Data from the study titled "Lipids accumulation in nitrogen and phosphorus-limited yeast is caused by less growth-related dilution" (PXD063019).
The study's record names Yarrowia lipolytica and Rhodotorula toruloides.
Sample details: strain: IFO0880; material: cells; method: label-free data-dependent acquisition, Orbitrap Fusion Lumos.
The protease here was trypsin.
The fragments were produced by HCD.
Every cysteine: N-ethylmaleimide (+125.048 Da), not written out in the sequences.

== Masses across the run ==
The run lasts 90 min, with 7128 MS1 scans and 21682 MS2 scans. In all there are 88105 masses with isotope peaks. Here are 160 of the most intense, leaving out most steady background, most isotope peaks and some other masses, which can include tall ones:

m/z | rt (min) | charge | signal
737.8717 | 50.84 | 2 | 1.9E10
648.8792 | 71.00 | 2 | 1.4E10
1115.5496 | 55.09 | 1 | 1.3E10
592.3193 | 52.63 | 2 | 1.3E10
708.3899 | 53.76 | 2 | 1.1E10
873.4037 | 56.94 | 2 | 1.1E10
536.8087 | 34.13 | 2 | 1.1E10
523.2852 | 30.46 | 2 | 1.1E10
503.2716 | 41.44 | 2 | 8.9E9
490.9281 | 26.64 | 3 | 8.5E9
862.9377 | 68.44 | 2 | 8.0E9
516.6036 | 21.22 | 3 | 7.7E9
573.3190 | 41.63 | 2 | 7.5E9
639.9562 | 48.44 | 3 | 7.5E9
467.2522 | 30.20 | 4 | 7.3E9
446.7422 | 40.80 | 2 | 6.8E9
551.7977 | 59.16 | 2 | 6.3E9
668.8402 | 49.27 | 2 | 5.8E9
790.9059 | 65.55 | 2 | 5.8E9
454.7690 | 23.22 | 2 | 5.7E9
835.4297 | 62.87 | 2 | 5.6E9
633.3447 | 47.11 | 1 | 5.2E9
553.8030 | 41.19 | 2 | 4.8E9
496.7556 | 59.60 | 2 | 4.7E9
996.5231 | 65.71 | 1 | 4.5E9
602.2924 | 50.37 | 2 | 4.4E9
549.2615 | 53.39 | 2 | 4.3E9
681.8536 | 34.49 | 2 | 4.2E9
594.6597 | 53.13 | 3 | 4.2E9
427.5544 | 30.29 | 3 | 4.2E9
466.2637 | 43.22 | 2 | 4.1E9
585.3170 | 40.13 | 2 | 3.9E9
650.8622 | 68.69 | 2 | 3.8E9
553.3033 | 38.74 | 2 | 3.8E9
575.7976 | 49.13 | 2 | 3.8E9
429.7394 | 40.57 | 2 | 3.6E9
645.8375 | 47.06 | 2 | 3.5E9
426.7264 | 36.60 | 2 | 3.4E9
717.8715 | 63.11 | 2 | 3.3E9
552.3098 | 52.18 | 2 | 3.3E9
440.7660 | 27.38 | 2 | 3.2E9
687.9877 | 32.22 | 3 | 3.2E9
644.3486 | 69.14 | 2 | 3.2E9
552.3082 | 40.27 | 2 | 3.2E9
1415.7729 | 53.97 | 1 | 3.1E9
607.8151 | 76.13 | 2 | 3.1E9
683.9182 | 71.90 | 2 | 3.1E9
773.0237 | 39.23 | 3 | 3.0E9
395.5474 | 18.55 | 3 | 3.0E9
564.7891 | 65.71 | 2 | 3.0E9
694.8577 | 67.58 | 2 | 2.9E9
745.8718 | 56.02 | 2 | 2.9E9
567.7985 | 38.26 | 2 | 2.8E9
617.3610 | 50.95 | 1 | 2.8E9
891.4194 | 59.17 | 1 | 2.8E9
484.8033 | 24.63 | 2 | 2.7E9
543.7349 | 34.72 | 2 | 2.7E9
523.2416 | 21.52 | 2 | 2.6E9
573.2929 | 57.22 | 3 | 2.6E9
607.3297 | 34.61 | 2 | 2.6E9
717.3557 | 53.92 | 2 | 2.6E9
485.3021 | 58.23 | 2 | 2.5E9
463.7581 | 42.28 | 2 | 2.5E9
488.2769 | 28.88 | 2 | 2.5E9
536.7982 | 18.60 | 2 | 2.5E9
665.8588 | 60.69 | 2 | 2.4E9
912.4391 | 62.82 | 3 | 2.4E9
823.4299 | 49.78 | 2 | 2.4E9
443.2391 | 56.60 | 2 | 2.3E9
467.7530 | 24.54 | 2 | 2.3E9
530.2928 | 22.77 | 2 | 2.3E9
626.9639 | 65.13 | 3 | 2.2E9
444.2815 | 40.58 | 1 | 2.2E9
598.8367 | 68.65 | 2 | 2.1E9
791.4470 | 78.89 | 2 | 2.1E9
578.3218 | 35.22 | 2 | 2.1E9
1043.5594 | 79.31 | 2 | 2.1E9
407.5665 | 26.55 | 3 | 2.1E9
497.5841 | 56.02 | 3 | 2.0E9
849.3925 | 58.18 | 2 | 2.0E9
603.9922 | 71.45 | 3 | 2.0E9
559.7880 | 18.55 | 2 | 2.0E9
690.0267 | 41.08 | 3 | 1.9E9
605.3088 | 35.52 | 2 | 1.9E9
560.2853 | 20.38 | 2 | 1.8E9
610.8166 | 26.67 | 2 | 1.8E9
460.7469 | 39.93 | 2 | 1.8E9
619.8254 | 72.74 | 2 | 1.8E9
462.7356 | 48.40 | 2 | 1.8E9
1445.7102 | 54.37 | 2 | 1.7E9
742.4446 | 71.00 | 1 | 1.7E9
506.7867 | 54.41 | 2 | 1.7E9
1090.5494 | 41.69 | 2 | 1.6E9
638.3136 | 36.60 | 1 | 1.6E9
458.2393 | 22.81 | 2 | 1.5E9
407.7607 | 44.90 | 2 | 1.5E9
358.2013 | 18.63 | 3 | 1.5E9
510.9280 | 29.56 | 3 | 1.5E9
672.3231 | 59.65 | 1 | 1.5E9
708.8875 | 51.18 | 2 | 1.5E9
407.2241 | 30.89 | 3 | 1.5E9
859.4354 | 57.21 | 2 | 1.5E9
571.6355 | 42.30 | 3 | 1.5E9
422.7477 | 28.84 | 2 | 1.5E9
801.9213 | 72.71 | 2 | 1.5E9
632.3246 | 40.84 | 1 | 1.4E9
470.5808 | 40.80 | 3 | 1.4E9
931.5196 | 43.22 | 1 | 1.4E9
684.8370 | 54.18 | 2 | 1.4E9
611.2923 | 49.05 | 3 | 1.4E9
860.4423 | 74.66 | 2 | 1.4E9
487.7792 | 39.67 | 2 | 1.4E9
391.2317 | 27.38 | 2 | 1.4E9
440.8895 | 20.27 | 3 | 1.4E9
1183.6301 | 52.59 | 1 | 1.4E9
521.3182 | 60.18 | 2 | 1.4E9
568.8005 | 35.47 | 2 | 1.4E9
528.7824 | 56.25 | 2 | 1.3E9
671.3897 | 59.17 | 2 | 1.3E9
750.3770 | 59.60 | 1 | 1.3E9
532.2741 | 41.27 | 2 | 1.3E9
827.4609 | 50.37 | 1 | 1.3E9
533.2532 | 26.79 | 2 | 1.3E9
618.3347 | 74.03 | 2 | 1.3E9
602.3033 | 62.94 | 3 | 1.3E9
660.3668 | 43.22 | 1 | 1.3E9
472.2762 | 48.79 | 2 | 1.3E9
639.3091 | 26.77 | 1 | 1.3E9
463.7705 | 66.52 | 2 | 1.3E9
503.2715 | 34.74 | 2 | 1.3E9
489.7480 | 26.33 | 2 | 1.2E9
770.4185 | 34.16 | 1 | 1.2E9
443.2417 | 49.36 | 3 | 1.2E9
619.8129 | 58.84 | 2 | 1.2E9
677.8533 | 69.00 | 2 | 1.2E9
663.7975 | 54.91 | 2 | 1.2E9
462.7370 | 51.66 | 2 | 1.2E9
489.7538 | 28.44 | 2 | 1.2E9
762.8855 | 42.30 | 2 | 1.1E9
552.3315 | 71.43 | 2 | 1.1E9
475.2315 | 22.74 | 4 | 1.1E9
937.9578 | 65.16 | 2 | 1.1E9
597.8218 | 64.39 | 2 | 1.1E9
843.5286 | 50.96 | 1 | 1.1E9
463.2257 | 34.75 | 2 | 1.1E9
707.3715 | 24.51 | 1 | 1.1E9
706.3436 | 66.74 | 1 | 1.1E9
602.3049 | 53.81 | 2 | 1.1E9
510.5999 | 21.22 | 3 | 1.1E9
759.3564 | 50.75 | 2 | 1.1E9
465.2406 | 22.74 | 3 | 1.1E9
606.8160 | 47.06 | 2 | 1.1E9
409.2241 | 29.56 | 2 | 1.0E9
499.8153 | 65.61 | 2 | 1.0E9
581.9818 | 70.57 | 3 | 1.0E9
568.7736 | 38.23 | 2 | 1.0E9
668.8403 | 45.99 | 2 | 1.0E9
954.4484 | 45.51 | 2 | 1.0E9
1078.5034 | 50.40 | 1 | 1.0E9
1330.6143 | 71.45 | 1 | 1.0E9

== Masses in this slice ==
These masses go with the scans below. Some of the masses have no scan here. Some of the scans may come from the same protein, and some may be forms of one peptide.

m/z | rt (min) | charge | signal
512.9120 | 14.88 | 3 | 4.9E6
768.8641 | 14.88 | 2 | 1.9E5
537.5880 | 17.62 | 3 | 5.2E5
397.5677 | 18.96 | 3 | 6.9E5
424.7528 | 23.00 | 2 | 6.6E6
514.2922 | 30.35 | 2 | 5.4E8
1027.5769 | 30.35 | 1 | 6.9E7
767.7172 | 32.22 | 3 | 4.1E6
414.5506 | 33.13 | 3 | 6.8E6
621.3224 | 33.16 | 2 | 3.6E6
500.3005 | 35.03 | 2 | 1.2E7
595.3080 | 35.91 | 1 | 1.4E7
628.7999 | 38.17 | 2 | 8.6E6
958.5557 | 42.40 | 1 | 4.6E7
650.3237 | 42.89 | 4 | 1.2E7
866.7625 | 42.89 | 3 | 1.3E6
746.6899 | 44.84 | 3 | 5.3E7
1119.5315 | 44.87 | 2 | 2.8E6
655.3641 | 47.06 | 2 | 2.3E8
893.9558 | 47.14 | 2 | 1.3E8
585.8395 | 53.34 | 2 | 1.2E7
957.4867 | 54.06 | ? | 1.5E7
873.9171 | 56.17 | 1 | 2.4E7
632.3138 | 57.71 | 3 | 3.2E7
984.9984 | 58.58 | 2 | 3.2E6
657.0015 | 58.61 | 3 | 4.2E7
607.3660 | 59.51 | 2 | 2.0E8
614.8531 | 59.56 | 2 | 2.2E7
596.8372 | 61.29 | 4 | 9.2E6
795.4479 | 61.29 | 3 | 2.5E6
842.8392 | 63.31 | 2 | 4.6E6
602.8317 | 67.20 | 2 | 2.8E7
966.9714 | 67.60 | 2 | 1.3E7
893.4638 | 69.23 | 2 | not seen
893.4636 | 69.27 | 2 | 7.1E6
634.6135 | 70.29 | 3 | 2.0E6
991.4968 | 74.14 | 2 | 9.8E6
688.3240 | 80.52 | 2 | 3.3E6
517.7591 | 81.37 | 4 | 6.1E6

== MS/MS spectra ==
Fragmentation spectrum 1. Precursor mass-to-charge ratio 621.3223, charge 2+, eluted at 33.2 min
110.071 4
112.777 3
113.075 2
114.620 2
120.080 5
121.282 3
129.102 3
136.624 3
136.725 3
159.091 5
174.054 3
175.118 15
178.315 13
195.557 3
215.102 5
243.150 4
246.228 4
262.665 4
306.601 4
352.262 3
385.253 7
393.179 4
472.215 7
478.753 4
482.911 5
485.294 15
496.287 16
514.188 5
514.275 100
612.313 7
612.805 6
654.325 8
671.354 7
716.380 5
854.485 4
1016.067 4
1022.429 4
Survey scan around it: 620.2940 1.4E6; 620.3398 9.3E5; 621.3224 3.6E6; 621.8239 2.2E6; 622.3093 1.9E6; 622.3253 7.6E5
Assignments:
175.118  y1
485.294  y4
671.354  y6
478.753  y8^2
514.275  y9^2
215.102  b2
472.215  b4
654.325  y6-NH3
612.313  prec-H2O^2
612.805  prec-NH3^2
159.091  imm W
Peptide: VDAWVGEPGRR (prob. 99%)
From: ER-Golgi trafficking TRAPP I complex 85 kDa subunit-domain containing protein (AAT19DRAFT_12343, A0A2T0AG07)

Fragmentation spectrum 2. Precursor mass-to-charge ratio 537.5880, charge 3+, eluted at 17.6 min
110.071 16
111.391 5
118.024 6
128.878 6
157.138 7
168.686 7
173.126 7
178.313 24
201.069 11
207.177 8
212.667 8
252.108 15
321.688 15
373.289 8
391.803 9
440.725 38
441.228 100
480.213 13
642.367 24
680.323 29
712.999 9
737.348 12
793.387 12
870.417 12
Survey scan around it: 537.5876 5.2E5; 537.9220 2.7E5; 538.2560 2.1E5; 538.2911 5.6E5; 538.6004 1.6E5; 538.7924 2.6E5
Assignments:
642.367  y5
321.688  y5^2
870.417  y6
680.323  y10^2
737.348  y11^2
252.108  b2
110.071  imm H
Peptide: HNPYQTCPQNRK (prob. 90%)
From: BY PROTMAP: gi|472587963|gb|EMS25459.1| alpha 1,2-mannosyltransferase, glycosyltransferase family 15 protein [Rhodosporidium toruloides NP11] gi|647401534|emb|CDR47845.1| RHTO0S15e02674g1_1 [Rhodos... (FGENESH: predicted gene_7.424, A0A0K3CGV9)

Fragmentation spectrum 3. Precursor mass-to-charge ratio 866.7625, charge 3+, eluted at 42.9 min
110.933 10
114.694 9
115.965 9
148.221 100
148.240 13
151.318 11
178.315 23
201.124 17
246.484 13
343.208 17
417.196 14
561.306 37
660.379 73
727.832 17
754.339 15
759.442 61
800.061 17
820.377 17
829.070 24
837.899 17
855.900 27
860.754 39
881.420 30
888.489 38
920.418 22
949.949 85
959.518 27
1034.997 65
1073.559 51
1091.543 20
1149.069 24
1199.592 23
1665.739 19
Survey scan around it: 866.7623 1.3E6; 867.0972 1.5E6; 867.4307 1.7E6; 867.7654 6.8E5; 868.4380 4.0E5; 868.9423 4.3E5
Assignments:
561.306  y5
660.379  y6
759.442  y7
888.489  y8
959.518  y9
1073.559  y10
837.899  y16^2
881.420  y17^2
949.949  y18^2
1034.997  y20^2
1091.543  y21^2
1149.069  y22^2
1199.592  y23^2
829.070  y24^3
201.124  b2
417.196  b4
727.832  b14^2
820.377  b16^2
855.900  b17^2
920.418  b18^2
343.208  y3-NH3
860.754  prec-H2O^3
Peptide: LSTDLGIHSDGEQTANAEVVNSGRK (prob. 99%)
From: Serine/threonine-protein kinase TOR (FGENESH: predicted gene_2.130, A0A0K3C9A5)

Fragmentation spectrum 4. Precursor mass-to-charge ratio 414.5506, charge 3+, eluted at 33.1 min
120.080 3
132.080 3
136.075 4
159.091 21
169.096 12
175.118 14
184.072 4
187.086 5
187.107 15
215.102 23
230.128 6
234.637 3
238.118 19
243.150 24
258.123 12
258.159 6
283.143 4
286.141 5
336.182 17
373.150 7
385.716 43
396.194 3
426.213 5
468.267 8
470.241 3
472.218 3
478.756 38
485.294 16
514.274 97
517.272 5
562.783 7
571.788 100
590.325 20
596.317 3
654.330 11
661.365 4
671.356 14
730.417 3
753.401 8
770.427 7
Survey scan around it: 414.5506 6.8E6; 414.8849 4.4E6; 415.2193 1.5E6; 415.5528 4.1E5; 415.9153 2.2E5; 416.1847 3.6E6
The same neutral mass as scan 1, at another charge and at about the same time. Shared peaks include that scan's b2, b4, y1, y4, y6, y8^2 and y9^2.
Assignments:
175.118  y1
485.294  y4
243.150  y4^2
671.356  y6
336.182  y6^2
770.427  y7
385.716  y7^2
478.756  y8^2
514.274  y9^2
571.788  y10^2
215.102  b2
286.141  b3
472.218  b4
468.267  y4-NH3
234.637  y4-NH3^2
654.330  y6-NH3
753.401  y7-NH3
470.241  y8-NH3^2
562.783  y10-H2O^2
187.107  a2
230.128  internal-AW-CO
258.123  internal-AW
373.150  internal-DAW
159.091  imm W
Peptide: VDAWVGEPGRR (prob. 99%)
From: ER-Golgi trafficking TRAPP I complex 85 kDa subunit-domain containing protein (AAT19DRAFT_12343, A0A2T0AG07)

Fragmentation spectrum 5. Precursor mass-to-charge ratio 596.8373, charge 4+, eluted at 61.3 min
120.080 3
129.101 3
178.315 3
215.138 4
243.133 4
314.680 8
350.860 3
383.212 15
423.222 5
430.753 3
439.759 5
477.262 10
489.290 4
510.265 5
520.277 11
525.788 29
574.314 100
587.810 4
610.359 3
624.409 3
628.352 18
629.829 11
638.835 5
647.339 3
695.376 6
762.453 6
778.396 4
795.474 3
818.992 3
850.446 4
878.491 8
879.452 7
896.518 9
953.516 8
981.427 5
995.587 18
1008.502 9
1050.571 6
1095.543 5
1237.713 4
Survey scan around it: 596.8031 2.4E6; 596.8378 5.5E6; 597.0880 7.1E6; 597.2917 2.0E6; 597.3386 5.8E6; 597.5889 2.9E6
Assignments:
628.352  y6
314.680  y6^2
953.516  y9
477.262  y9^2
1050.571  y10
525.788  y10^2
350.860  y10^3
574.314  y11^2
383.212  y11^3
638.835  y12^2
695.376  y13^2
624.409  b6
795.474  b8
896.518  b9
995.587  b10
1237.713  b12
129.101  y1-H2O
629.829  y12-H2O^2
439.759  b9-H2O^2
489.290  b10-H2O^2
610.359  b12-H2O^2
215.138  internal-IT
243.133  internal-LE
423.222  internal-PPLD
520.277  internal-PPPLD
Peptide: KPITLANGTVLEPPPLDPNGGRK (prob. 90%)
From: Beta-lactamase-like protein (FGENESH: predicted gene_2.3, A0A0K3C7Z1)

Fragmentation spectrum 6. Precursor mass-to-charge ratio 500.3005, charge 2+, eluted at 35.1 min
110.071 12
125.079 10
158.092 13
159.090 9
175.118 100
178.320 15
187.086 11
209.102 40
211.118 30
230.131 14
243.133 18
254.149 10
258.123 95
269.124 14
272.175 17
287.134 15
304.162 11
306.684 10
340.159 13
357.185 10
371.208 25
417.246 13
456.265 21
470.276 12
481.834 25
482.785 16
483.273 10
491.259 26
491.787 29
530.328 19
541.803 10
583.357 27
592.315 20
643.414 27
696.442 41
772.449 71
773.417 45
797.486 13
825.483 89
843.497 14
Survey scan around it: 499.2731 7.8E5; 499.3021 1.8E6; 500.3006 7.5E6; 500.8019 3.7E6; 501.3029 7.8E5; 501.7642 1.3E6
Assignments:
175.118  y1
304.162  y2
417.246  y3
530.328  y4
643.414  y5
772.449  y6
357.185  b3
470.276  b4
583.357  b5
696.442  b6
825.483  b7
158.092  y1-NH3
287.134  y2-NH3
456.265  y7-NH3^2
211.118  b2-NH3
340.159  b3-NH3
797.486  a7
491.787  prec-NH3^2
243.133  internal-EL
Peptide: ARELLLER (prob. 65%) / AREILLER (prob. 35%)
The I/L forms fit the peaks equally well.
From: BY PROTMAP: gi|472581890|gb|EMS19598.1| putative glycosyltransferase family 49 protein [Rhodosporidium toruloides NP11] gi|647394936|emb|CDR36171.1| RHTO0S01e15786g1_1 [Rhodosporidium toruloides] (FGENESH: predicted gene_1.724, A0A0K3C7Q7)

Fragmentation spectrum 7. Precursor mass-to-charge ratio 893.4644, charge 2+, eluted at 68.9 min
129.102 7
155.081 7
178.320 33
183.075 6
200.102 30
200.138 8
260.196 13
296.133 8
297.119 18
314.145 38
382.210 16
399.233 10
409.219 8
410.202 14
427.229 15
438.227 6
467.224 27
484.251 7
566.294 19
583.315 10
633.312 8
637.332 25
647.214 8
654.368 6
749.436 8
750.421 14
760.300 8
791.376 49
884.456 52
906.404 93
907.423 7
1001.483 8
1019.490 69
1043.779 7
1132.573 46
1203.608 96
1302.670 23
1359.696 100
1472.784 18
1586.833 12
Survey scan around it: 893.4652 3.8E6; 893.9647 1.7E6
Assignments:
260.196  y2
633.312  y5
791.376  y7
906.404  y8
1019.490  y9
1132.573  y10
1203.608  y11
1302.670  y12
1359.696  y13
1472.784  y14
1586.833  y15
200.102  b2
314.145  b3
427.229  b4
484.251  b5
583.315  b6
129.102  y1-H2O
1001.483  y9-H2O
183.075  b2-NH3
296.133  b3-H2O
297.119  b3-NH3
409.219  b4-H2O
410.202  b4-NH3
467.224  b5-NH3
566.294  b6-NH3
637.332  b7-NH3
749.436  b8-H2O
750.421  b8-NH3
399.233  a4
884.456  prec-H2O^2
Peptide: QANIGVALLN[Deamidated]GTEEDLK (prob. 99%)
From: BY PROTMAP: gi|342320632|gb|EGU12571.1| Endoplasmic reticulum Ca-transporting P-type ATPase [Rhodotorula glutinis ATCC 204091] (FGENESH: predicted gene_1.103, A0A0K3C6G6)

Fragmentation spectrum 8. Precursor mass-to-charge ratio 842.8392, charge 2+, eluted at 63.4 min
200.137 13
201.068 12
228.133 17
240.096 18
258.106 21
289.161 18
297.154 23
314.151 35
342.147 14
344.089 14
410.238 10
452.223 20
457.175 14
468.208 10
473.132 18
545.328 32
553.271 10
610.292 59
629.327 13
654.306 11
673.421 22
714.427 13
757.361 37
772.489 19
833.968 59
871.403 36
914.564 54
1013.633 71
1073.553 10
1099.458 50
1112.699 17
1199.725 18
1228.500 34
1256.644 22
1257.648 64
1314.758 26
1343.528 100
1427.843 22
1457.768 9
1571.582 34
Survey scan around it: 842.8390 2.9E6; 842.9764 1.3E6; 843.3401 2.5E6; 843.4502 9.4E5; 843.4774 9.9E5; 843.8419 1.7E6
Assignments:
289.161  y3
452.223  y4
553.271  y5
610.292  y6
757.361  y7
871.403  y8
1099.458  y9
1228.500  y10
1343.528  y11
1571.582  y12
342.147  b2
457.175  b3
314.151  a2
344.089  internal-CD
473.132  internal-CDE
Peptide: ICDECNFGTYGGR (prob. 99%)
From: BY PROTMAP: gi|472583619|gb|EMS21252.1| pre-mRNA-splicing factor ini1 [Rhodosporidium toruloides NP11] gi|647396979|emb|CDR39746.1| RHTO0S04e08570g1_1 [Rhodosporidium toruloides] (FGENESH: predicted gene_1.344, A0A0K3C6J3)

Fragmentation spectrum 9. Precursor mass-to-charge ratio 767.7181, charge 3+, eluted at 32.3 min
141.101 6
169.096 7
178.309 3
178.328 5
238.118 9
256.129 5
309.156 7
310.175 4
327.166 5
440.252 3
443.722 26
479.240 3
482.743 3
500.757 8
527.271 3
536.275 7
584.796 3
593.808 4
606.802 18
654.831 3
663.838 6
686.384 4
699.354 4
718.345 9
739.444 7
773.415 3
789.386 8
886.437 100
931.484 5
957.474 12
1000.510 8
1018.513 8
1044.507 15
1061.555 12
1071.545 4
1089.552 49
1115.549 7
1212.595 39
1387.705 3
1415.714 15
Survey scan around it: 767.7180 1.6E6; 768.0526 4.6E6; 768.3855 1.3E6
Assignments:
718.345  y7
789.386  y8
886.437  y9
443.722  y9^2
957.474  y10
479.240  y10^2
1044.507  y11
1115.549  y12
1212.595  y13
606.802  y13^2
686.384  b6
773.415  b7
931.484  b9
1018.513  b10
1089.552  b11
593.808  b12^2
1415.714  b15
1000.510  b10-H2O
500.757  b10-H2O^2
1071.545  b11-H2O
536.275  b11-H2O^2
584.796  b12-H2O^2
663.838  b14-H2O^2
699.354  b15-H2O^2
1061.555  a11
141.101  internal-AP-CO
169.096  internal-AP
238.118  internal-SAP-H2O
256.129  internal-SAP
327.166  internal-ASAP
Peptide: LRSTLDSSASAPASAPAGQTAEGR (prob. 90%)
From: Uncharacterized protein (FGENESH: predicted gene_12.215, A0A0K3CKK3)

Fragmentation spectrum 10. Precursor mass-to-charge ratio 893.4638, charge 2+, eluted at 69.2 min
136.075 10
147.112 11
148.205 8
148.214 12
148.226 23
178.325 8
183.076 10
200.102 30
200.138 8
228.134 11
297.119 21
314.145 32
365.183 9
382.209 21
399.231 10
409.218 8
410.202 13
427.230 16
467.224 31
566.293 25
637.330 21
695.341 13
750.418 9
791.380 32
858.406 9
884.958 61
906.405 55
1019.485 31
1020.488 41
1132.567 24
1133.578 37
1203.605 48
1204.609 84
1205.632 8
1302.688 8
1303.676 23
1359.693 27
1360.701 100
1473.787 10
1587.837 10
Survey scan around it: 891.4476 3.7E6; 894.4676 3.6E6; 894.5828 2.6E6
The same precursor as scan 7 and at about the same time. Shared peaks include that scan's b4, y7, y8, y9, y10, y11, y12 and y13.
Assignments:
147.112  y1
791.380  y7
906.405  y8
1019.485  y9
1132.567  y10
1203.605  y11
1302.688  y12
1359.693  y13
200.102  b2
314.145  b3
427.230  b4
183.076  b2-NH3
297.119  b3-NH3
409.218  b4-H2O
410.202  b4-NH3
467.224  b5-NH3
566.293  b6-NH3
637.330  b7-NH3
750.418  b8-NH3
399.231  a4
884.958  prec-NH3^2
200.138  internal-NI-CO
228.134  internal-NI
Peptide: QANIGVALLN[Deamidated]GTEEDLK (prob. 99%)
From: BY PROTMAP: gi|342320632|gb|EGU12571.1| Endoplasmic reticulum Ca-transporting P-type ATPase [Rhodotorula glutinis ATCC 204091] (FGENESH: predicted gene_1.103, A0A0K3C6G6)

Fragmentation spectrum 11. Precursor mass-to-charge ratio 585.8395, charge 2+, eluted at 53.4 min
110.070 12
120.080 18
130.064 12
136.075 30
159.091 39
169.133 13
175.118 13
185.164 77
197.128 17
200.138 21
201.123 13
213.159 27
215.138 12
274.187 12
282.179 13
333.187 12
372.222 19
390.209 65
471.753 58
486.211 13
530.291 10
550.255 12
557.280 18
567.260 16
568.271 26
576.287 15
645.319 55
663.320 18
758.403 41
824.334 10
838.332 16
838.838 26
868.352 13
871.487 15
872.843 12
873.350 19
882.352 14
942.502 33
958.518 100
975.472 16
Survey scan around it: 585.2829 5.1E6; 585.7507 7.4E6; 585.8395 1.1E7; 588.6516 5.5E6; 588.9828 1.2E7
Assignments:
372.222  y3
530.291  y5
645.319  y6
758.403  y7
871.487  y8
958.518  y9
213.159  b2
282.179  b3-H2O
185.164  a2
Peptide: VISLLDGTPQK (prob. 99%)
From: Symplekin tight junction protein C terminal-domain containing protein (FGENESH: predicted gene_9.101, A0A0K3CGS5)

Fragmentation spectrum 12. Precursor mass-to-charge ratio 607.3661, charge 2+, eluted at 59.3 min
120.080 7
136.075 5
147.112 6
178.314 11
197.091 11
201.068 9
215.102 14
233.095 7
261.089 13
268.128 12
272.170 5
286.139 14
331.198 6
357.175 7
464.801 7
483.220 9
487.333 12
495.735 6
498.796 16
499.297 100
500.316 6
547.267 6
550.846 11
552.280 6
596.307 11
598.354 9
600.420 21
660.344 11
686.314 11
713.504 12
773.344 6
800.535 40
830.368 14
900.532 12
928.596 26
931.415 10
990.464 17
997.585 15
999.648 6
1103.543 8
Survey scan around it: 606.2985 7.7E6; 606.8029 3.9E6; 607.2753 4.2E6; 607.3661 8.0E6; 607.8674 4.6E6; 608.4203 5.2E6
Assignments:
147.112  y1
487.333  y4
600.420  y5
713.504  y6
800.535  y7
928.596  y8
464.801  y8^2
999.648  y9
500.316  y9^2
550.846  y10^2
215.102  b2
286.139  b3
197.091  b2-H2O
268.128  b3-H2O
483.220  b5-H2O
596.307  b6-H2O
598.354  prec-H2O^2
Peptide: [Acetyl]-ATAQSILALRK (prob. 99%)
From: Transcription elongation factor (FGENESH: predicted gene_2.605, A0A0K3CAK6)

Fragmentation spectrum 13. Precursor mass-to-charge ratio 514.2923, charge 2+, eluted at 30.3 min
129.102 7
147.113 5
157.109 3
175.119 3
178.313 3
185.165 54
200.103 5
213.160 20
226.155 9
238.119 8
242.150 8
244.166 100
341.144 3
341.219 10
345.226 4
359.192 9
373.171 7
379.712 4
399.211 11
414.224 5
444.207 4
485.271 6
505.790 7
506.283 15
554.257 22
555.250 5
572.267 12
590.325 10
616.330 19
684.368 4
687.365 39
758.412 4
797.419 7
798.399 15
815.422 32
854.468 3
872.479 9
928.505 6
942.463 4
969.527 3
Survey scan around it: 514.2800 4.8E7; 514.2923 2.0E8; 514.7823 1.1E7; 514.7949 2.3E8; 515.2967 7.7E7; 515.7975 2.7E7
Assignments:
147.113  y1
244.166  y2
359.192  y3
616.330  y6
687.365  y7
815.422  y8
928.505  y9
213.160  b2
341.219  b3
129.102  y1-H2O
226.155  y2-H2O
797.419  y8-H2O
798.399  y8-NH3
399.211  y8-H2O^2
185.165  a2
200.103  internal-QA
242.150  internal-LQ
373.171  internal-TGVD
Peptide: VLQATGVDPK (prob. 99%)
From: BY PROTMAP: gi|342320632|gb|EGU12571.1| Endoplasmic reticulum Ca-transporting P-type ATPase [Rhodotorula glutinis ATCC 204091] (FGENESH: predicted gene_1.103, A0A0K3C6G6)
Probable second peptide in the scan: RPTLSELGR (2+, m/z 514.80): y1 175.119, y3 345.226, b6 684.368, b8 854.468, y8 872.479

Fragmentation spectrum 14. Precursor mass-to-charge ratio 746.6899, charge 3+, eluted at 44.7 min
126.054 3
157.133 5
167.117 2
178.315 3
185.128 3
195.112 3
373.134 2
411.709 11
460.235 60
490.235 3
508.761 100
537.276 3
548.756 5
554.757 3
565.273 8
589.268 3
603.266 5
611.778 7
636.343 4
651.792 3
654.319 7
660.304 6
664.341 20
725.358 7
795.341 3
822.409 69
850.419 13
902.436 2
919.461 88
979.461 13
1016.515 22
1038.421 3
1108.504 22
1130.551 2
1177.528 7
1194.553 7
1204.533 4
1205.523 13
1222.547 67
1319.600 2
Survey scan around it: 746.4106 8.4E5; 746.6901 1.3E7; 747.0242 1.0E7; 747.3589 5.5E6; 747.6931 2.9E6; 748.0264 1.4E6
Assignments:
654.319  y6
725.358  y7
822.409  y8
411.709  y8^2
919.461  y9
460.235  y9^2
1016.515  y10
508.761  y10^2
1130.551  y11
185.128  b2
565.273  b5
664.341  b6
850.419  b7
979.461  b8
490.235  b8^2
1108.504  b9
554.757  b9^2
1222.547  b10
611.778  b10^2
1319.600  b11
660.304  b11^2
902.436  y9-NH3
167.117  b2-H2O
1204.533  b10-H2O
1205.523  b10-NH3
603.266  b10-NH3^2
651.792  b11-NH3^2
157.133  a2
537.276  a5
636.343  a6
1194.553  a10
195.112  internal-PP
373.134  internal-EEN
Peptide: ALENHVWEENPPPAGSATYR (prob. 99%)
From: Transcription elongation factor (FGENESH: predicted gene_2.605, A0A0K3CAK6)

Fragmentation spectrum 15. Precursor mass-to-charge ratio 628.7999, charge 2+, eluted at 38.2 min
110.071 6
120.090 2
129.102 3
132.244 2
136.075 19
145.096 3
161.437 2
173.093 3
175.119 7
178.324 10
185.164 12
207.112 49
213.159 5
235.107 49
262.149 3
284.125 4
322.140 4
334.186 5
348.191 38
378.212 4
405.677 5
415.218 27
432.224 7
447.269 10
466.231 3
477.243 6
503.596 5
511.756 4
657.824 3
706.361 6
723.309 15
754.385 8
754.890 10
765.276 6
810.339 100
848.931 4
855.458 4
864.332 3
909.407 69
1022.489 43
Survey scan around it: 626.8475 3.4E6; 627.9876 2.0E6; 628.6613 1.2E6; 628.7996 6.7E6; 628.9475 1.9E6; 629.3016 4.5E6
Assignments: none made
Peptide: no reliable match

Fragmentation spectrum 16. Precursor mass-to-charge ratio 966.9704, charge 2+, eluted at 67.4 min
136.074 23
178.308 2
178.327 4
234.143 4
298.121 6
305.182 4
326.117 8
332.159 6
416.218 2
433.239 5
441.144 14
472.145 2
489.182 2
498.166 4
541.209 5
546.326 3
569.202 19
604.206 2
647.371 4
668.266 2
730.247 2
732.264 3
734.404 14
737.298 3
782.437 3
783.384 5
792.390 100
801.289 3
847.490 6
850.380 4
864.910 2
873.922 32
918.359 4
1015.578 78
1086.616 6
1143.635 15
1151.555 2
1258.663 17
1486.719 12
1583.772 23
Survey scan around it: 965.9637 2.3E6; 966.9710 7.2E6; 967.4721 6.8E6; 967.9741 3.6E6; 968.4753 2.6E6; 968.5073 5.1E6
Assignments:
234.143  y2
305.182  y3
433.239  y4
546.326  y5
647.371  y6
734.404  y7
847.490  y8
1015.578  y10
1086.616  y11
1143.635  y12
1258.663  y13
1486.719  y14
1583.772  y15
792.390  y15^2
873.922  y16^2
918.359  b8
416.218  y4-NH3
783.384  y15-H2O^2
864.910  y16-H2O^2
332.159  b3-H2O
298.121  internal-PC-CO
326.117  internal-PC
441.144  internal-PCD
489.182  internal-YPC
498.166  internal-PCDG
569.202  internal-PCDGA
604.206  internal-YPCD
136.074  imm Y
Peptide: VSYPCDGAPALSTLQASK (prob. 99%)
From: BY PROTMAP: gi|342320632|gb|EGU12571.1| Endoplasmic reticulum Ca-transporting P-type ATPase [Rhodotorula glutinis ATCC 204091] (FGENESH: predicted gene_1.103, A0A0K3C6G6)

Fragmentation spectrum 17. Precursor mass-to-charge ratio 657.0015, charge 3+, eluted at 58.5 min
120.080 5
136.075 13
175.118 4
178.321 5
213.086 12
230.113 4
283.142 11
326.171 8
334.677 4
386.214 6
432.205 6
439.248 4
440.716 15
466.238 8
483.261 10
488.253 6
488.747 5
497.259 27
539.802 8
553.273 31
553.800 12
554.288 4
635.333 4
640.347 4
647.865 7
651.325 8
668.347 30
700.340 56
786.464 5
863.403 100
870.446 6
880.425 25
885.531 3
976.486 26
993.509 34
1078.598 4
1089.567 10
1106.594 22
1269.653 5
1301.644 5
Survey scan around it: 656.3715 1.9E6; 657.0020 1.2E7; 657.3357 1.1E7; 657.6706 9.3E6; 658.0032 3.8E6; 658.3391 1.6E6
Assignments:
175.118  y1
466.238  y3
553.273  y4
700.340  y5
863.403  y6
432.205  y6^2
976.486  y7
488.747  y7^2
1089.567  y8
1301.644  y10
651.325  y10^2
870.446  y14^2
230.113  b2
386.214  b3
483.261  b4
668.347  b6
334.677  b6^2
880.425  b8
440.716  b8^2
993.509  b9
497.259  b9^2
1106.594  b10
553.800  b10^2
1269.653  b11
635.333  b11^2
213.086  b2-NH3
488.253  b9-H2O^2
640.347  a6
1078.598  a10
283.142  internal-PGQ
326.171  internal-PDL
120.080  imm F
136.075  imm Y
Peptide: TQRPGQPDLIYFSYQR (prob. 99%)
From: BY PROTMAP: gi|342320632|gb|EGU12571.1| Endoplasmic reticulum Ca-transporting P-type ATPase [Rhodotorula glutinis ATCC 204091] (FGENESH: predicted gene_1.103, A0A0K3C6G6)

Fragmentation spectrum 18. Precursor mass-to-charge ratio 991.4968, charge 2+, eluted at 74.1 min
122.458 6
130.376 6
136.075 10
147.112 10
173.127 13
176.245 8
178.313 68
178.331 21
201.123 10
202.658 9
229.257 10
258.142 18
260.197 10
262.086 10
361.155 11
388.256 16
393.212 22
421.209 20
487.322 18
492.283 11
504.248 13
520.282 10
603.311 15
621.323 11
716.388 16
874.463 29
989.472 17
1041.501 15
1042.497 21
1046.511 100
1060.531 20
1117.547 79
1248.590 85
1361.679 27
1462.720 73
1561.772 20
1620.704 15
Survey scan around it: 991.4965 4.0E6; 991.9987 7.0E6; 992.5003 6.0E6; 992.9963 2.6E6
Assignments:
147.112  y1
260.197  y2
388.256  y4
487.322  y5
716.388  y7
874.463  y9
989.472  y10
1046.511  y11
1117.547  y12
1248.590  y13
1361.679  y14
1462.720  y15
1561.772  y16
201.123  b2
258.142  b3
421.209  b4
520.282  b5
621.323  b6
603.311  b6-H2O
173.127  a2
393.212  a4
492.283  a5
136.075  imm Y
Peptide: SLGYVTLMAGDGTNDVGALK (prob. 99%)
From: BY PROTMAP: gi|342320632|gb|EGU12571.1| Endoplasmic reticulum Ca-transporting P-type ATPase [Rhodotorula glutinis ATCC 204091] (FGENESH: predicted gene_1.103, A0A0K3C6G6)

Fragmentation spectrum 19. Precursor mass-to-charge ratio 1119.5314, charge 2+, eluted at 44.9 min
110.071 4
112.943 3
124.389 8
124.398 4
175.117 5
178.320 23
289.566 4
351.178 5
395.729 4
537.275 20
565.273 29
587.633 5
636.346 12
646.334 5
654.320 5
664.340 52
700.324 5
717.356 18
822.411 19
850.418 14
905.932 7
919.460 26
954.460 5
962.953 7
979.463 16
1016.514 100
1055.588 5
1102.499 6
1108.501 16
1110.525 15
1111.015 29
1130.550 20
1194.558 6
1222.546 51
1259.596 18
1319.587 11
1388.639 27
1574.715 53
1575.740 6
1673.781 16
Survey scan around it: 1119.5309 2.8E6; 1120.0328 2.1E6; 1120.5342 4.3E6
Same neutral mass as scan 14, at another charge and at about the same time. Recurring here: that scan's b9, b10, b11, y6, y8, y9, y10 and y11.
Assignments:
175.117  y1
654.320  y6
822.411  y8
919.460  y9
1016.514  y10
1130.550  y11
1259.596  y12
1388.639  y13
1574.715  y14
1673.781  y15
905.932  y16^2
962.953  y17^2
565.273  b5
664.340  b6
850.418  b7
979.463  b8
1108.501  b9
1222.546  b10
1319.587  b11
646.334  b6-H2O
700.324  b12-NH3^2
537.275  a5
636.346  a6
1110.525  prec-H2O^2
1111.015  prec-NH3^2
351.178  internal-NHV
110.071  imm H
Peptide: ALENHVWEENPPPAGSATYR (prob. 99%)
From: Transcription elongation factor (FGENESH: predicted gene_2.605, A0A0K3CAK6)

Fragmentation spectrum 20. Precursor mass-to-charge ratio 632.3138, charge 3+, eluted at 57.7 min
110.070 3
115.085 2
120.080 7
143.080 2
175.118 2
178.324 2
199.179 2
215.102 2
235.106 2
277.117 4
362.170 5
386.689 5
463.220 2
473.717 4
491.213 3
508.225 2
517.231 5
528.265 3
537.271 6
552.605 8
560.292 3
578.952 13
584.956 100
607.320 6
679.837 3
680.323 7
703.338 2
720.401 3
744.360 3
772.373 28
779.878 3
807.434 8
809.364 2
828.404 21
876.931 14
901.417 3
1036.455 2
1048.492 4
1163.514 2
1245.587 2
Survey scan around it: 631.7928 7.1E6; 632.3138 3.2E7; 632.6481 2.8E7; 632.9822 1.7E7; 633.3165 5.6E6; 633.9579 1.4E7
Assignments:
175.118  y1
607.320  y5
720.401  y6
807.434  y7
1245.587  y11
679.837  y12^2
744.360  y13^2
779.878  y14^2
828.404  y15^2
552.605  y15^3
876.931  y16^2
584.956  y16^3
143.080  b2
537.271  b6
528.265  y9-H2O^2
115.085  a2
110.070  imm H
120.080  imm F
Peptide: AAPPAELGDEHSLGEFVR (prob. 50%) / AAPPAEIGDEHSLGEFVR (prob. 50%)
The I/L forms fit the peaks equally well.
From: Serine/threonine-protein kinase TOR (FGENESH: predicted gene_2.130, A0A0K3C9A5)

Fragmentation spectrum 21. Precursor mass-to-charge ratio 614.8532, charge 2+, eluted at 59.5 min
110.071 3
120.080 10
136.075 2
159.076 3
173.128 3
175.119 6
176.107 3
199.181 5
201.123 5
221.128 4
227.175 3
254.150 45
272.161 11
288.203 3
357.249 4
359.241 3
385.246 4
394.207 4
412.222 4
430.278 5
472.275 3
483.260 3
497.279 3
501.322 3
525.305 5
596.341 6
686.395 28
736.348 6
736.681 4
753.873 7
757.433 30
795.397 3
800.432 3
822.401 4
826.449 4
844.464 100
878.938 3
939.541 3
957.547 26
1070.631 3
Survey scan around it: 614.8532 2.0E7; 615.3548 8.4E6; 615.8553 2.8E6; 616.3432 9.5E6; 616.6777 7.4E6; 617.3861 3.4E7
Assignments:
175.119  y1
288.203  y2
359.241  y3
430.278  y4
686.395  y7
757.433  y8
844.464  y9
957.547  y10
1070.631  y11
159.076  b2
272.161  b3
385.246  b4
472.275  b5
826.449  y9-H2O
939.541  y10-H2O
254.150  b3-H2O
525.305  b6-H2O
596.341  b7-H2O
357.249  a4
173.128  internal-SL-CO
199.181  internal-LL-CO
201.123  internal-SL
227.175  internal-LL
Peptide: ASLLSAANAAALR (prob. 99%)
From: BY PROTMAP: gi|472584938|gb|EMS22513.1| zinc finger, CCCH-type protein, cps3 [Rhodosporidium toruloides NP11] gi|647400927|emb|CDR46782.1| RHTO0S13e01706g1_1 [Rhodosporidium toruloides] (FGENESH: predicted gene_16.128, A0A0K3CVA6)

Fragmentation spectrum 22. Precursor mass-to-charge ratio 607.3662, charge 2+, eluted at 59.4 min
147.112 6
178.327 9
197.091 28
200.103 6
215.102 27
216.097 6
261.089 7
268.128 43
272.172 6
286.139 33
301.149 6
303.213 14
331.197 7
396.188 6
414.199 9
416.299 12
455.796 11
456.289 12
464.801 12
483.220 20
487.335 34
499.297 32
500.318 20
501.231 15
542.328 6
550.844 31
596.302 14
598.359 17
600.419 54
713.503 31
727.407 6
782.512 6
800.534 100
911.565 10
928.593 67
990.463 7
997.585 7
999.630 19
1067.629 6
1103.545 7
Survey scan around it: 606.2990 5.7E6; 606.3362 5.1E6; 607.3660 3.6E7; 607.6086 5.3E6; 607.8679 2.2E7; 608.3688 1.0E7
Same precursor as scan 12 and at about the same time. The peaks in common include scan 12's y5, y6, y7, y8, y8^2, y9, y9^2 and y10^2.
Assignments:
147.112  y1
303.213  y2
416.299  y3
487.335  y4
600.419  y5
713.503  y6
800.534  y7
928.593  y8
464.801  y8^2
999.630  y9
500.318  y9^2
550.844  y10^2
215.102  b2
286.139  b3
414.199  b4
501.231  b5
727.407  b7
1067.629  b10
911.565  y8-NH3
455.796  y8-H2O^2
456.289  y8-NH3^2
542.328  y10-NH3^2
197.091  b2-H2O
268.128  b3-H2O
396.188  b4-H2O
483.220  b5-H2O
596.302  b6-H2O
598.359  prec-H2O^2
200.103  internal-AQ
216.097  internal-QS
301.149  internal-TAQ
Peptide: [Acetyl]-ATAQSILALRK (prob. 99%)
From: Transcription elongation factor (FGENESH: predicted gene_2.605, A0A0K3CAK6)

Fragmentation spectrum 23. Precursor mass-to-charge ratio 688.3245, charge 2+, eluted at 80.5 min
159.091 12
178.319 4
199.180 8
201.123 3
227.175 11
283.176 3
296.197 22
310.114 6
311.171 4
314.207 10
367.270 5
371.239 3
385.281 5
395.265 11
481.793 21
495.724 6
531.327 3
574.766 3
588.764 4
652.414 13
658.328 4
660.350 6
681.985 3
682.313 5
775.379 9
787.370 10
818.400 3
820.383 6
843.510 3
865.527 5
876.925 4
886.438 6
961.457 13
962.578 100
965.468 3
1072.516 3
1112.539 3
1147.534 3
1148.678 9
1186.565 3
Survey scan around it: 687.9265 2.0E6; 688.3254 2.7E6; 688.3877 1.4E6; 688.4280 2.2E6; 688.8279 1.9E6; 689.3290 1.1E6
Assignments:
371.239  y3
660.350  y6
775.379  y7
961.457  y8
1147.534  y9
201.123  a2
159.091  imm W
Peptide: DLWWDGTMPVR (prob. 90%)
From: RHTO0S03e02872g1_1 (RHTO0S_03e02872g, A0A061AKH6)
Probable second peptide in the scan: DGHLTASGHNWVEGQGSGPR (3+, m/z 687.99): b3 310.114, y7 658.328, b7 682.313, y8 787.370, y9 886.438, y10 1072.516, y11 1186.565

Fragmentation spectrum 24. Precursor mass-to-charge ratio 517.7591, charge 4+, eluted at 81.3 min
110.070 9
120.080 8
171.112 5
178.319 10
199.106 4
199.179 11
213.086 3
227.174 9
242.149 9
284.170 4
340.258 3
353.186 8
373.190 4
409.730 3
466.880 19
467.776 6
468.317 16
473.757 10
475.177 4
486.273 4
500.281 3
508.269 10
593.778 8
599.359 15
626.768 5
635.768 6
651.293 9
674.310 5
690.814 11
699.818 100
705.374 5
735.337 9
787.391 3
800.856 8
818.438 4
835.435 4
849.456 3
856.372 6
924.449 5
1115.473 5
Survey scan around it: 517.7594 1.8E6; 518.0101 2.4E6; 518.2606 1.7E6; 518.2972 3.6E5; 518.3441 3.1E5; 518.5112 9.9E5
Assignments:
284.170  y2
674.310  y5
787.391  y6
924.449  y7
593.778  y9^2
651.293  y10^2
699.818  y11^2
466.880  y11^3
735.337  y12^2
800.856  y13^2
227.174  b2
340.258  b3
468.317  b4
599.359  b5
690.814  y11-H2O^2
856.372  y14-NH3^2
199.179  a2
213.086  internal-PD
242.149  internal-LQ
373.190  internal-LQM
486.273  internal-ILQM
110.070  imm H
120.080  imm F
Peptide: LILQMAPDFDHLMQMHK (prob. 99%)
From: Serine/threonine-protein kinase TOR (FGENESH: predicted gene_2.130, A0A0K3C9A5)

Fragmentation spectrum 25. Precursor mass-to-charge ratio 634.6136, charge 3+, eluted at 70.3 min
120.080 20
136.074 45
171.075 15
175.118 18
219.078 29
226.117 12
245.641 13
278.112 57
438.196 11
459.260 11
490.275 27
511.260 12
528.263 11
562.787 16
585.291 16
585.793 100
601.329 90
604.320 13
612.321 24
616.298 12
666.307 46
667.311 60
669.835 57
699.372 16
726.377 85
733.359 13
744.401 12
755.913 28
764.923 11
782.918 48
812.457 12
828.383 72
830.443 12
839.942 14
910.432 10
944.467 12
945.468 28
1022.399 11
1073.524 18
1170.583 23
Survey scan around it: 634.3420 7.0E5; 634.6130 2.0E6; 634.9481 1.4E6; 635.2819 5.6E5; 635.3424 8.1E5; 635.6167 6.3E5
Assignments:
175.118  y1
490.275  y4
245.641  y4^2
604.320  y5
733.359  y6
828.383  y13^2
1022.399  b8
219.078  a2
120.080  imm F
136.074  imm Y
Peptide: DMAQFHEYFENPAFR (prob. 90%)
From: Elongator complex protein 3 (AAT19DRAFT_15189, A0A2T0A6H5)

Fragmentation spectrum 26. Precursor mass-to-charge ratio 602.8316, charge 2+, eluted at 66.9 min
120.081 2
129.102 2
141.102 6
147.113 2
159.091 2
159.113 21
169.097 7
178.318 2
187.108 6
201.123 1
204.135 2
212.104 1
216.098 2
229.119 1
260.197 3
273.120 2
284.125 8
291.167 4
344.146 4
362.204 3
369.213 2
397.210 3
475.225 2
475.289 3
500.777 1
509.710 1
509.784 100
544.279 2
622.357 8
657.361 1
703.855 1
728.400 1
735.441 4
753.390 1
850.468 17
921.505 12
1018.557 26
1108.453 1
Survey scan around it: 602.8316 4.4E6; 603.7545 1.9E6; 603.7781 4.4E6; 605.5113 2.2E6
Assignments:
147.113  y1
204.135  y2
291.167  y3
362.204  y4
475.289  y5
622.357  y6
735.441  y7
850.468  y8
921.505  y9
1018.557  y10
509.784  y10^2
187.108  b2
129.102  y1-H2O
500.777  y10-H2O^2
169.097  b2-H2O
159.113  a2
201.123  internal-DL-CO
216.098  internal-ASG
229.119  internal-DL
284.125  internal-PAD
397.210  internal-PADL
544.279  internal-PADLF
657.361  internal-PADLFL
120.081  imm F
Peptide: SVPADLFLASGK (prob. 99%)
From: BY PROTMAP: gi|472584938|gb|EMS22513.1| zinc finger, CCCH-type protein, cps3 [Rhodosporidium toruloides NP11] gi|647400927|emb|CDR46782.1| RHTO0S13e01706g1_1 [Rhodosporidium toruloides] (FGENESH: predicted gene_16.128, A0A0K3CVA6)

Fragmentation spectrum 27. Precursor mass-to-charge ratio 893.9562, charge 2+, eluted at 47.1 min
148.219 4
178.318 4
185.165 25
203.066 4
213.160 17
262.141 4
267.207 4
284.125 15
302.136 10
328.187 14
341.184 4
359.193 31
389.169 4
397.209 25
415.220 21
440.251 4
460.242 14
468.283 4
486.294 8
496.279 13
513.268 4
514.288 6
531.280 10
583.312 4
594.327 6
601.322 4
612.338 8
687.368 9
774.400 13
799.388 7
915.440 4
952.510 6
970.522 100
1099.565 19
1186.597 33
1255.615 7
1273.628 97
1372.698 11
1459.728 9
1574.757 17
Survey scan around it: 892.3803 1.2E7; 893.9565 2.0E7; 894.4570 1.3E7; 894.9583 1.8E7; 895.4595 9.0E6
Assignments:
262.141  y2
359.193  y3
460.242  y4
531.280  y5
687.368  y7
774.400  y8
970.522  y10
1099.565  y11
1186.597  y12
1273.628  y13
1372.698  y14
1459.728  y15
1574.757  y16
213.160  b2
328.187  b3
415.220  b4
514.288  b5
601.322  b6
341.184  y3-H2O
513.268  y5-H2O
612.338  y6-H2O
952.510  y10-H2O
1255.615  y13-H2O
397.209  b4-H2O
496.279  b5-H2O
583.312  b6-H2O
799.388  b8-H2O
185.165  a2
486.294  a5
203.066  internal-DS
284.125  internal-VDS-H2O
302.136  internal-VDS
389.169  internal-DSVS
440.251  internal-PVSGV
Peptide: LVDSVSSEPVSGVATPDK (prob. 99%)
From: Pseudouridine synthase (AAT19DRAFT_14436, A0A2T0ABM9)

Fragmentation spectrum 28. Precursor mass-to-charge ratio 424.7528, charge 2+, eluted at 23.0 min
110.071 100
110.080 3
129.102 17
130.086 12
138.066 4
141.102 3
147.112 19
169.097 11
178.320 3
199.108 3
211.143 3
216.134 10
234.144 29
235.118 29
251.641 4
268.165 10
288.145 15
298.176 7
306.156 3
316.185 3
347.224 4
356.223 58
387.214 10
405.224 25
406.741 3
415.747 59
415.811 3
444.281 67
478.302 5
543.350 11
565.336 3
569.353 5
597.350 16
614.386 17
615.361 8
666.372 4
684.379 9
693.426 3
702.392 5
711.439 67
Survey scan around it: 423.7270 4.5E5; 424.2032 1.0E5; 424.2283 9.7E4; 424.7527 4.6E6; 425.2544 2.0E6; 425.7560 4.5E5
Assignments:
147.112  y1
234.144  y2
347.224  y3
444.281  y4
543.350  y5
614.386  y6
711.439  y7
356.223  y7^2
235.118  b2
306.156  b3
405.224  b4
251.641  b5^2
615.361  b6
702.392  b7
129.102  y1-H2O
130.086  y1-NH3
216.134  y2-H2O
693.426  y7-H2O
288.145  b3-H2O
387.214  b4-H2O
597.350  b6-H2O
684.379  b7-H2O
415.747  prec-H2O^2
141.102  internal-PA-CO
169.097  internal-PA
211.143  internal-PL
268.165  internal-PAV
298.176  internal-PLS
478.302  internal-PAVPL
565.336  internal-PAVPLS
110.071  imm H
Peptide: HPAVPLSK (prob. 99%)
From: FGENESH: predicted gene_2.690 protein (FGENESH: predicted gene_2.690, A0A0K3CAT9)

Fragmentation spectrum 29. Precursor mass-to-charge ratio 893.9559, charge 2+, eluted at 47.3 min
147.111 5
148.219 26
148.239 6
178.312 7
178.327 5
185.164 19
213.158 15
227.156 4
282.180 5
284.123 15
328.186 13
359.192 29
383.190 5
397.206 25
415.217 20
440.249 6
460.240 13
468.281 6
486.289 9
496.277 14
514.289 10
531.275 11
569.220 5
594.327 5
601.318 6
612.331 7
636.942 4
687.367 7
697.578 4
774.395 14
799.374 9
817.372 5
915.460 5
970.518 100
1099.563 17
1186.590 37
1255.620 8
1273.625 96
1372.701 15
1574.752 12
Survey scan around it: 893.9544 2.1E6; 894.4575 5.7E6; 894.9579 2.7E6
Same precursor as scan 27 and at about the same time. Shared peaks include that scan's y7, y8, y10, y11, y12, y13, y14 and y16.
Assignments:
147.111  y1
359.192  y3
460.240  y4
531.275  y5
687.367  y7
774.395  y8
970.518  y10
1099.563  y11
1186.590  y12
1273.625  y13
1372.701  y14
1574.752  y16
213.158  b2
328.186  b3
415.217  b4
514.289  b5
601.318  b6
612.331  y6-H2O
1255.620  y13-H2O
397.206  b4-H2O
496.277  b5-H2O
799.374  b8-H2O
185.164  a2
486.289  a5
440.249  internal-PVSGV
Peptide: LVDSVSSEPVSGVATPDK (prob. 99%)
From: Pseudouridine synthase (AAT19DRAFT_14436, A0A2T0ABM9)

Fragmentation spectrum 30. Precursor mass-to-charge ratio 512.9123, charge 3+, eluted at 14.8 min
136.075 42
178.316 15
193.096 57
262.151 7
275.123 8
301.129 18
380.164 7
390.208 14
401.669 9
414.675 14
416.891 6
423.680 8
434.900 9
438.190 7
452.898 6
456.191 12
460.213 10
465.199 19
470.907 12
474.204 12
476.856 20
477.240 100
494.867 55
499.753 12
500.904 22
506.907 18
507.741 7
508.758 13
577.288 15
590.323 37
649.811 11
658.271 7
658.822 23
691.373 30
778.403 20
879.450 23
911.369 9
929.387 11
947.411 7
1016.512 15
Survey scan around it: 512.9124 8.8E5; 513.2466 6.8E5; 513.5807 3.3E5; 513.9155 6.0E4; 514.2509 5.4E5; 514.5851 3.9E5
Assignments:
262.151  y2
390.208  y3
477.240  y4
590.323  y5
691.373  y6
778.403  y7
879.450  y8
1016.512  y9
508.758  y9^2
577.288  y10^2
658.822  y11^2
658.271  b5
380.164  b6^2
423.680  b7^2
947.411  b8
474.204  b8^2
460.213  y4-NH3
499.753  y9-H2O^2
649.811  y11-H2O^2
414.675  b7-H2O^2
929.387  b8-H2O
465.199  b8-H2O^2
193.096  a2
506.907  prec-H2O^3
275.123  internal-HH
301.129  internal-YH
438.190  internal-YHH
136.075  imm Y
Peptide: GYYHHTSTISQSR (prob. 99%)
From: ER-Golgi trafficking TRAPP I complex 85 kDa subunit-domain containing protein (AAT19DRAFT_12343, A0A2T0AG07)

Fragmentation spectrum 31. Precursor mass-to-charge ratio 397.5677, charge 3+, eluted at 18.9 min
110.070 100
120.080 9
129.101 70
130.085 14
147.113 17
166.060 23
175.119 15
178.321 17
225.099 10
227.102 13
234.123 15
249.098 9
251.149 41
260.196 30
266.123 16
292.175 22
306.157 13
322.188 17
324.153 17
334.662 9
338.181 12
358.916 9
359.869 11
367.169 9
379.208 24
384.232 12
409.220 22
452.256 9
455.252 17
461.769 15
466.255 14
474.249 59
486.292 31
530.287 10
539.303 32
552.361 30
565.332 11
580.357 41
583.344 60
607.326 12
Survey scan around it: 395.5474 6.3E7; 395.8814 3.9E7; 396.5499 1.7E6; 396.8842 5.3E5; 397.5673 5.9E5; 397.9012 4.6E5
Assignments:
147.113  y1
260.196  y2
486.292  y4
583.344  y5
292.175  y5^2
539.303  y9^2
251.149  b2
379.208  b3
466.255  b8^2
129.101  y1-H2O
130.085  y1-NH3
565.332  y5-H2O
461.769  y8-H2O^2
227.102  internal-PE
266.123  internal-HQ
324.153  internal-PPE
367.169  internal-HQT
110.070  imm H
Peptide: IHQTKPPELK (prob. 99%)
From: DNA ligase (FGENESH: predicted gene_2.459, A0A0K3C6X6)

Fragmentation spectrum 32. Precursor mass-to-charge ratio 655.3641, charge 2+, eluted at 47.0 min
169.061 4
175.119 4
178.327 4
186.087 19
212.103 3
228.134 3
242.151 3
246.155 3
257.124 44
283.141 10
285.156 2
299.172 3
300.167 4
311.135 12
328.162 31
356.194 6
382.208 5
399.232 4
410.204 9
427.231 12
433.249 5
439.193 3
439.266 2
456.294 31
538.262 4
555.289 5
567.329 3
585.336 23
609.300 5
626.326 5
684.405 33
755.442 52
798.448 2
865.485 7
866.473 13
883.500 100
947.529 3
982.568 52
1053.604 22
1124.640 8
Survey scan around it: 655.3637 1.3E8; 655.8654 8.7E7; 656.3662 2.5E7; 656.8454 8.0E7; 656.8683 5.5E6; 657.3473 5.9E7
Assignments:
175.119  y1
246.155  y2
456.294  y4
585.336  y5
684.405  y6
755.442  y7
883.500  y8
982.568  y9
1053.604  y10
1124.640  y11
186.087  b2
257.124  b3
328.162  b4
427.231  b5
555.289  b6
626.326  b7
439.266  y4-NH3
567.329  y5-H2O
865.485  y8-H2O
866.473  y8-NH3
433.249  y8-H2O^2
169.061  b2-NH3
311.135  b4-NH3
410.204  b5-NH3
538.262  b6-NH3
609.300  b7-NH3
300.167  a4
399.232  a5
228.134  internal-VQ
242.151  internal-AAV
299.172  internal-AVQ
356.194  internal-NAAV
Peptide: ANAAVQAVEPLAR (prob. 99%)
From: Symplekin tight junction protein C terminal-domain containing protein (FGENESH: predicted gene_9.101, A0A0K3CGS5)

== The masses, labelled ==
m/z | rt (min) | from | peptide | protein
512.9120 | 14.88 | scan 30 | GYYHHTSTISQSR | ER-Golgi trafficking TRAPP I complex 85 kDa subunit-domain containing protein (A0A2T0AG07)
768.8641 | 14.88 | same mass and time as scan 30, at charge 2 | GYYHHTSTISQSR | ER-Golgi trafficking TRAPP I complex 85 kDa subunit-domain containing protein (A0A2T0AG07)
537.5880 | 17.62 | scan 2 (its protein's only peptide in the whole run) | HNPYQTCPQNRK | BY PROTMAP: gi|472587963|gb|EMS25459.1| alpha 1,2-mannosyltransferase, glycosyltransferase family 15 protein [Rhodosporidium toruloides NP11] gi|647401534|emb|CDR47845.1| RHTO0S15e02674g1_1 [Rhodos... (A0A0K3CGV9) (rests on one peptide)
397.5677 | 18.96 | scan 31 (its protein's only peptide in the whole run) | IHQTKPPELK | DNA ligase (A0A0K3C6X6) (rests on one peptide)
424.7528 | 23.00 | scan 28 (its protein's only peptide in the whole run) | HPAVPLSK | FGENESH: predicted gene_2.690 protein (A0A0K3CAT9) (rests on one peptide)
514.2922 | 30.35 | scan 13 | VLQATGVDPK | BY PROTMAP: gi|342320632|gb|EGU12571.1| Endoplasmic reticulum Ca-transporting P-type ATPase [Rhodotorula glutinis ATCC 204091] (A0A0K3C6G6)
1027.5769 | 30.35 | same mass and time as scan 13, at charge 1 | VLQATGVDPK | BY PROTMAP: gi|342320632|gb|EGU12571.1| Endoplasmic reticulum Ca-transporting P-type ATPase [Rhodotorula glutinis ATCC 204091] (A0A0K3C6G6)
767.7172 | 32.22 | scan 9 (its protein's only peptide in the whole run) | LRSTLDSSASAPASAPAGQTAEGR | Uncharacterized protein (A0A0K3CKK3) (rests on one peptide)
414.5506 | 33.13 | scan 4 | VDAWVGEPGRR | ER-Golgi trafficking TRAPP I complex 85 kDa subunit-domain containing protein (A0A2T0AG07)
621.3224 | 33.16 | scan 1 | VDAWVGEPGRR | ER-Golgi trafficking TRAPP I complex 85 kDa subunit-domain containing protein (A0A2T0AG07)
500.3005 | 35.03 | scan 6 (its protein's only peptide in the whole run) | ARELLLER (I or L uncertain) | BY PROTMAP: gi|472581890|gb|EMS19598.1| putative glycosyltransferase family 49 protein [Rhodosporidium toruloides NP11] gi|647394936|emb|CDR36171.1| RHTO0S01e15786g1_1 [Rhodosporidium toruloides] (A0A0K3C7Q7) (rests on one peptide)
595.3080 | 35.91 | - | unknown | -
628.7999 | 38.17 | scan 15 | unknown | -
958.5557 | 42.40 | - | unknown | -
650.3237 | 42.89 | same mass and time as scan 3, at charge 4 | LSTDLGIHSDGEQTANAEVVNSGRK | Serine/threonine-protein kinase TOR (A0A0K3C9A5)
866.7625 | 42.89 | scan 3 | LSTDLGIHSDGEQTANAEVVNSGRK | Serine/threonine-protein kinase TOR (A0A0K3C9A5)
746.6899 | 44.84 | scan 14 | ALENHVWEENPPPAGSATYR | Transcription elongation factor (A0A0K3CAK6)
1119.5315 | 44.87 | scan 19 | ALENHVWEENPPPAGSATYR | Transcription elongation factor (A0A0K3CAK6)
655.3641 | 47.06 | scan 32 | ANAAVQAVEPLAR | Symplekin tight junction protein C terminal-domain containing protein (A0A0K3CGS5)
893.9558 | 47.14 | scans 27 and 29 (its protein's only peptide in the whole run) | LVDSVSSEPVSGVATPDK | Pseudouridine synthase (A0A2T0ABM9) (rests on one peptide)
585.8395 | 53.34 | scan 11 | VISLLDGTPQK | Symplekin tight junction protein C terminal-domain containing protein (A0A0K3CGS5)
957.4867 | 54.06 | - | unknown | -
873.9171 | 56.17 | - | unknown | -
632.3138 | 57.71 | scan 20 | AAPPAELGDEHSLGEFVR (I or L uncertain) | Serine/threonine-protein kinase TOR (A0A0K3C9A5)
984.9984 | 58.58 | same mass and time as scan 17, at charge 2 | TQRPGQPDLIYFSYQR | BY PROTMAP: gi|342320632|gb|EGU12571.1| Endoplasmic reticulum Ca-transporting P-type ATPase [Rhodotorula glutinis ATCC 204091] (A0A0K3C6G6)
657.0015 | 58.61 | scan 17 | TQRPGQPDLIYFSYQR | BY PROTMAP: gi|342320632|gb|EGU12571.1| Endoplasmic reticulum Ca-transporting P-type ATPase [Rhodotorula glutinis ATCC 204091] (A0A0K3C6G6)
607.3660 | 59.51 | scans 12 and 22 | [Acetyl]-ATAQSILALRK | Transcription elongation factor (A0A0K3CAK6)
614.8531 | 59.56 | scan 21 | ASLLSAANAAALR | BY PROTMAP: gi|472584938|gb|EMS22513.1| zinc finger, CCCH-type protein, cps3 [Rhodosporidium toruloides NP11] gi|647400927|emb|CDR46782.1| RHTO0S13e01706g1_1 [Rhodosporidium toruloides] (A0A0K3CVA6)
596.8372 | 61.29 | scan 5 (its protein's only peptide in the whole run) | KPITLANGTVLEPPPLDPNGGRK | Beta-lactamase-like protein (A0A0K3C7Z1) (rests on one peptide)
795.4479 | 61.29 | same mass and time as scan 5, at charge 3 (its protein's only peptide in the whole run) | KPITLANGTVLEPPPLDPNGGRK | Beta-lactamase-like protein (A0A0K3C7Z1) (rests on one peptide)
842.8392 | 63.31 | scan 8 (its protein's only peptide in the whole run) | ICDECNFGTYGGR | BY PROTMAP: gi|472583619|gb|EMS21252.1| pre-mRNA-splicing factor ini1 [Rhodosporidium toruloides NP11] gi|647396979|emb|CDR39746.1| RHTO0S04e08570g1_1 [Rhodosporidium toruloides] (A0A0K3C6J3) (rests on one peptide)
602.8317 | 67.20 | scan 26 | SVPADLFLASGK | BY PROTMAP: gi|472584938|gb|EMS22513.1| zinc finger, CCCH-type protein, cps3 [Rhodosporidium toruloides NP11] gi|647400927|emb|CDR46782.1| RHTO0S13e01706g1_1 [Rhodosporidium toruloides] (A0A0K3CVA6)
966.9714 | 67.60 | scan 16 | VSYPCDGAPALSTLQASK | BY PROTMAP: gi|342320632|gb|EGU12571.1| Endoplasmic reticulum Ca-transporting P-type ATPase [Rhodotorula glutinis ATCC 204091] (A0A0K3C6G6)
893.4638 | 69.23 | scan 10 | QANIGVALLN[Deamidated]GTEEDLK | BY PROTMAP: gi|342320632|gb|EGU12571.1| Endoplasmic reticulum Ca-transporting P-type ATPase [Rhodotorula glutinis ATCC 204091] (A0A0K3C6G6)
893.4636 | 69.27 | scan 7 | QANIGVALLN[Deamidated]GTEEDLK | BY PROTMAP: gi|342320632|gb|EGU12571.1| Endoplasmic reticulum Ca-transporting P-type ATPase [Rhodotorula glutinis ATCC 204091] (A0A0K3C6G6)
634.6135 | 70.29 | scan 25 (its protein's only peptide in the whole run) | DMAQFHEYFENPAFR | Elongator complex protein 3 (A0A2T0A6H5) (rests on one peptide)
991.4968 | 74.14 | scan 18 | SLGYVTLMAGDGTNDVGALK | BY PROTMAP: gi|342320632|gb|EGU12571.1| Endoplasmic reticulum Ca-transporting P-type ATPase [Rhodotorula glutinis ATCC 204091] (A0A0K3C6G6)
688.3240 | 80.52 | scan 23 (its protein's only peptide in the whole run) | DLWWDGTMPVR | RHTO0S03e02872g1_1 (A0A061AKH6) (rests on one peptide)
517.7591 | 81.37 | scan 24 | LILQMAPDFDHLMQMHK | Serine/threonine-protein kinase TOR (A0A0K3C9A5)

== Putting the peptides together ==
- Scans 1, 4 and 30: 2 peptides of ER-Golgi trafficking TRAPP I complex 85 kDa subunit-domain containing protein (AAT19DRAFT_12343, A0A2T0AG07). These scans cover residues 146-156 and 478-490 of its 1515 residues.
- Scans 3, 20 and 24: 3 peptides of Serine/threonine-protein kinase TOR (FGENESH: predicted gene_2.130, A0A0K3C9A5). These scans cover residues 495-512, 1609-1633 and 2103-2119 of its 2364 residues.
- Scans 7, 10, 13, 16, 17 and 18: 5 peptides of BY PROTMAP: gi|342320632|gb|EGU12571.1| Endoplasmic reticulum Ca-transporting P-type ATPase [Rhodotorula glutinis ATCC 204091] (FGENESH: predicted gene_1.103, A0A0K3C6G6). These scans cover residues 190-205, 220-237, 420-429 and 889-925 of its 1978 residues.
- Scans 11 and 32: 2 peptides of Symplekin tight junction protein C terminal-domain containing protein (FGENESH: predicted gene_9.101, A0A0K3CGS5). These scans cover residues 42-54 and 822-832 of its 1040 residues.
- Scans 12, 14, 19 and 22: 2 peptides of Transcription elongation factor (FGENESH: predicted gene_2.605, A0A0K3CAK6). These scans cover residues 2-12 and 216-235 of its 348 residues.
- Scans 21 and 26: 2 peptides of BY PROTMAP: gi|472584938|gb|EMS22513.1| zinc finger, CCCH-type protein, cps3 [Rhodosporidium toruloides NP11] gi|647400927|emb|CDR46782.1| RHTO0S13e01706g1_1 [Rhodosporidium toruloides] (FGENESH: predicted gene_16.128, A0A0K3CVA6). These scans cover residues 422-433 and 565-577 of its 749 residues.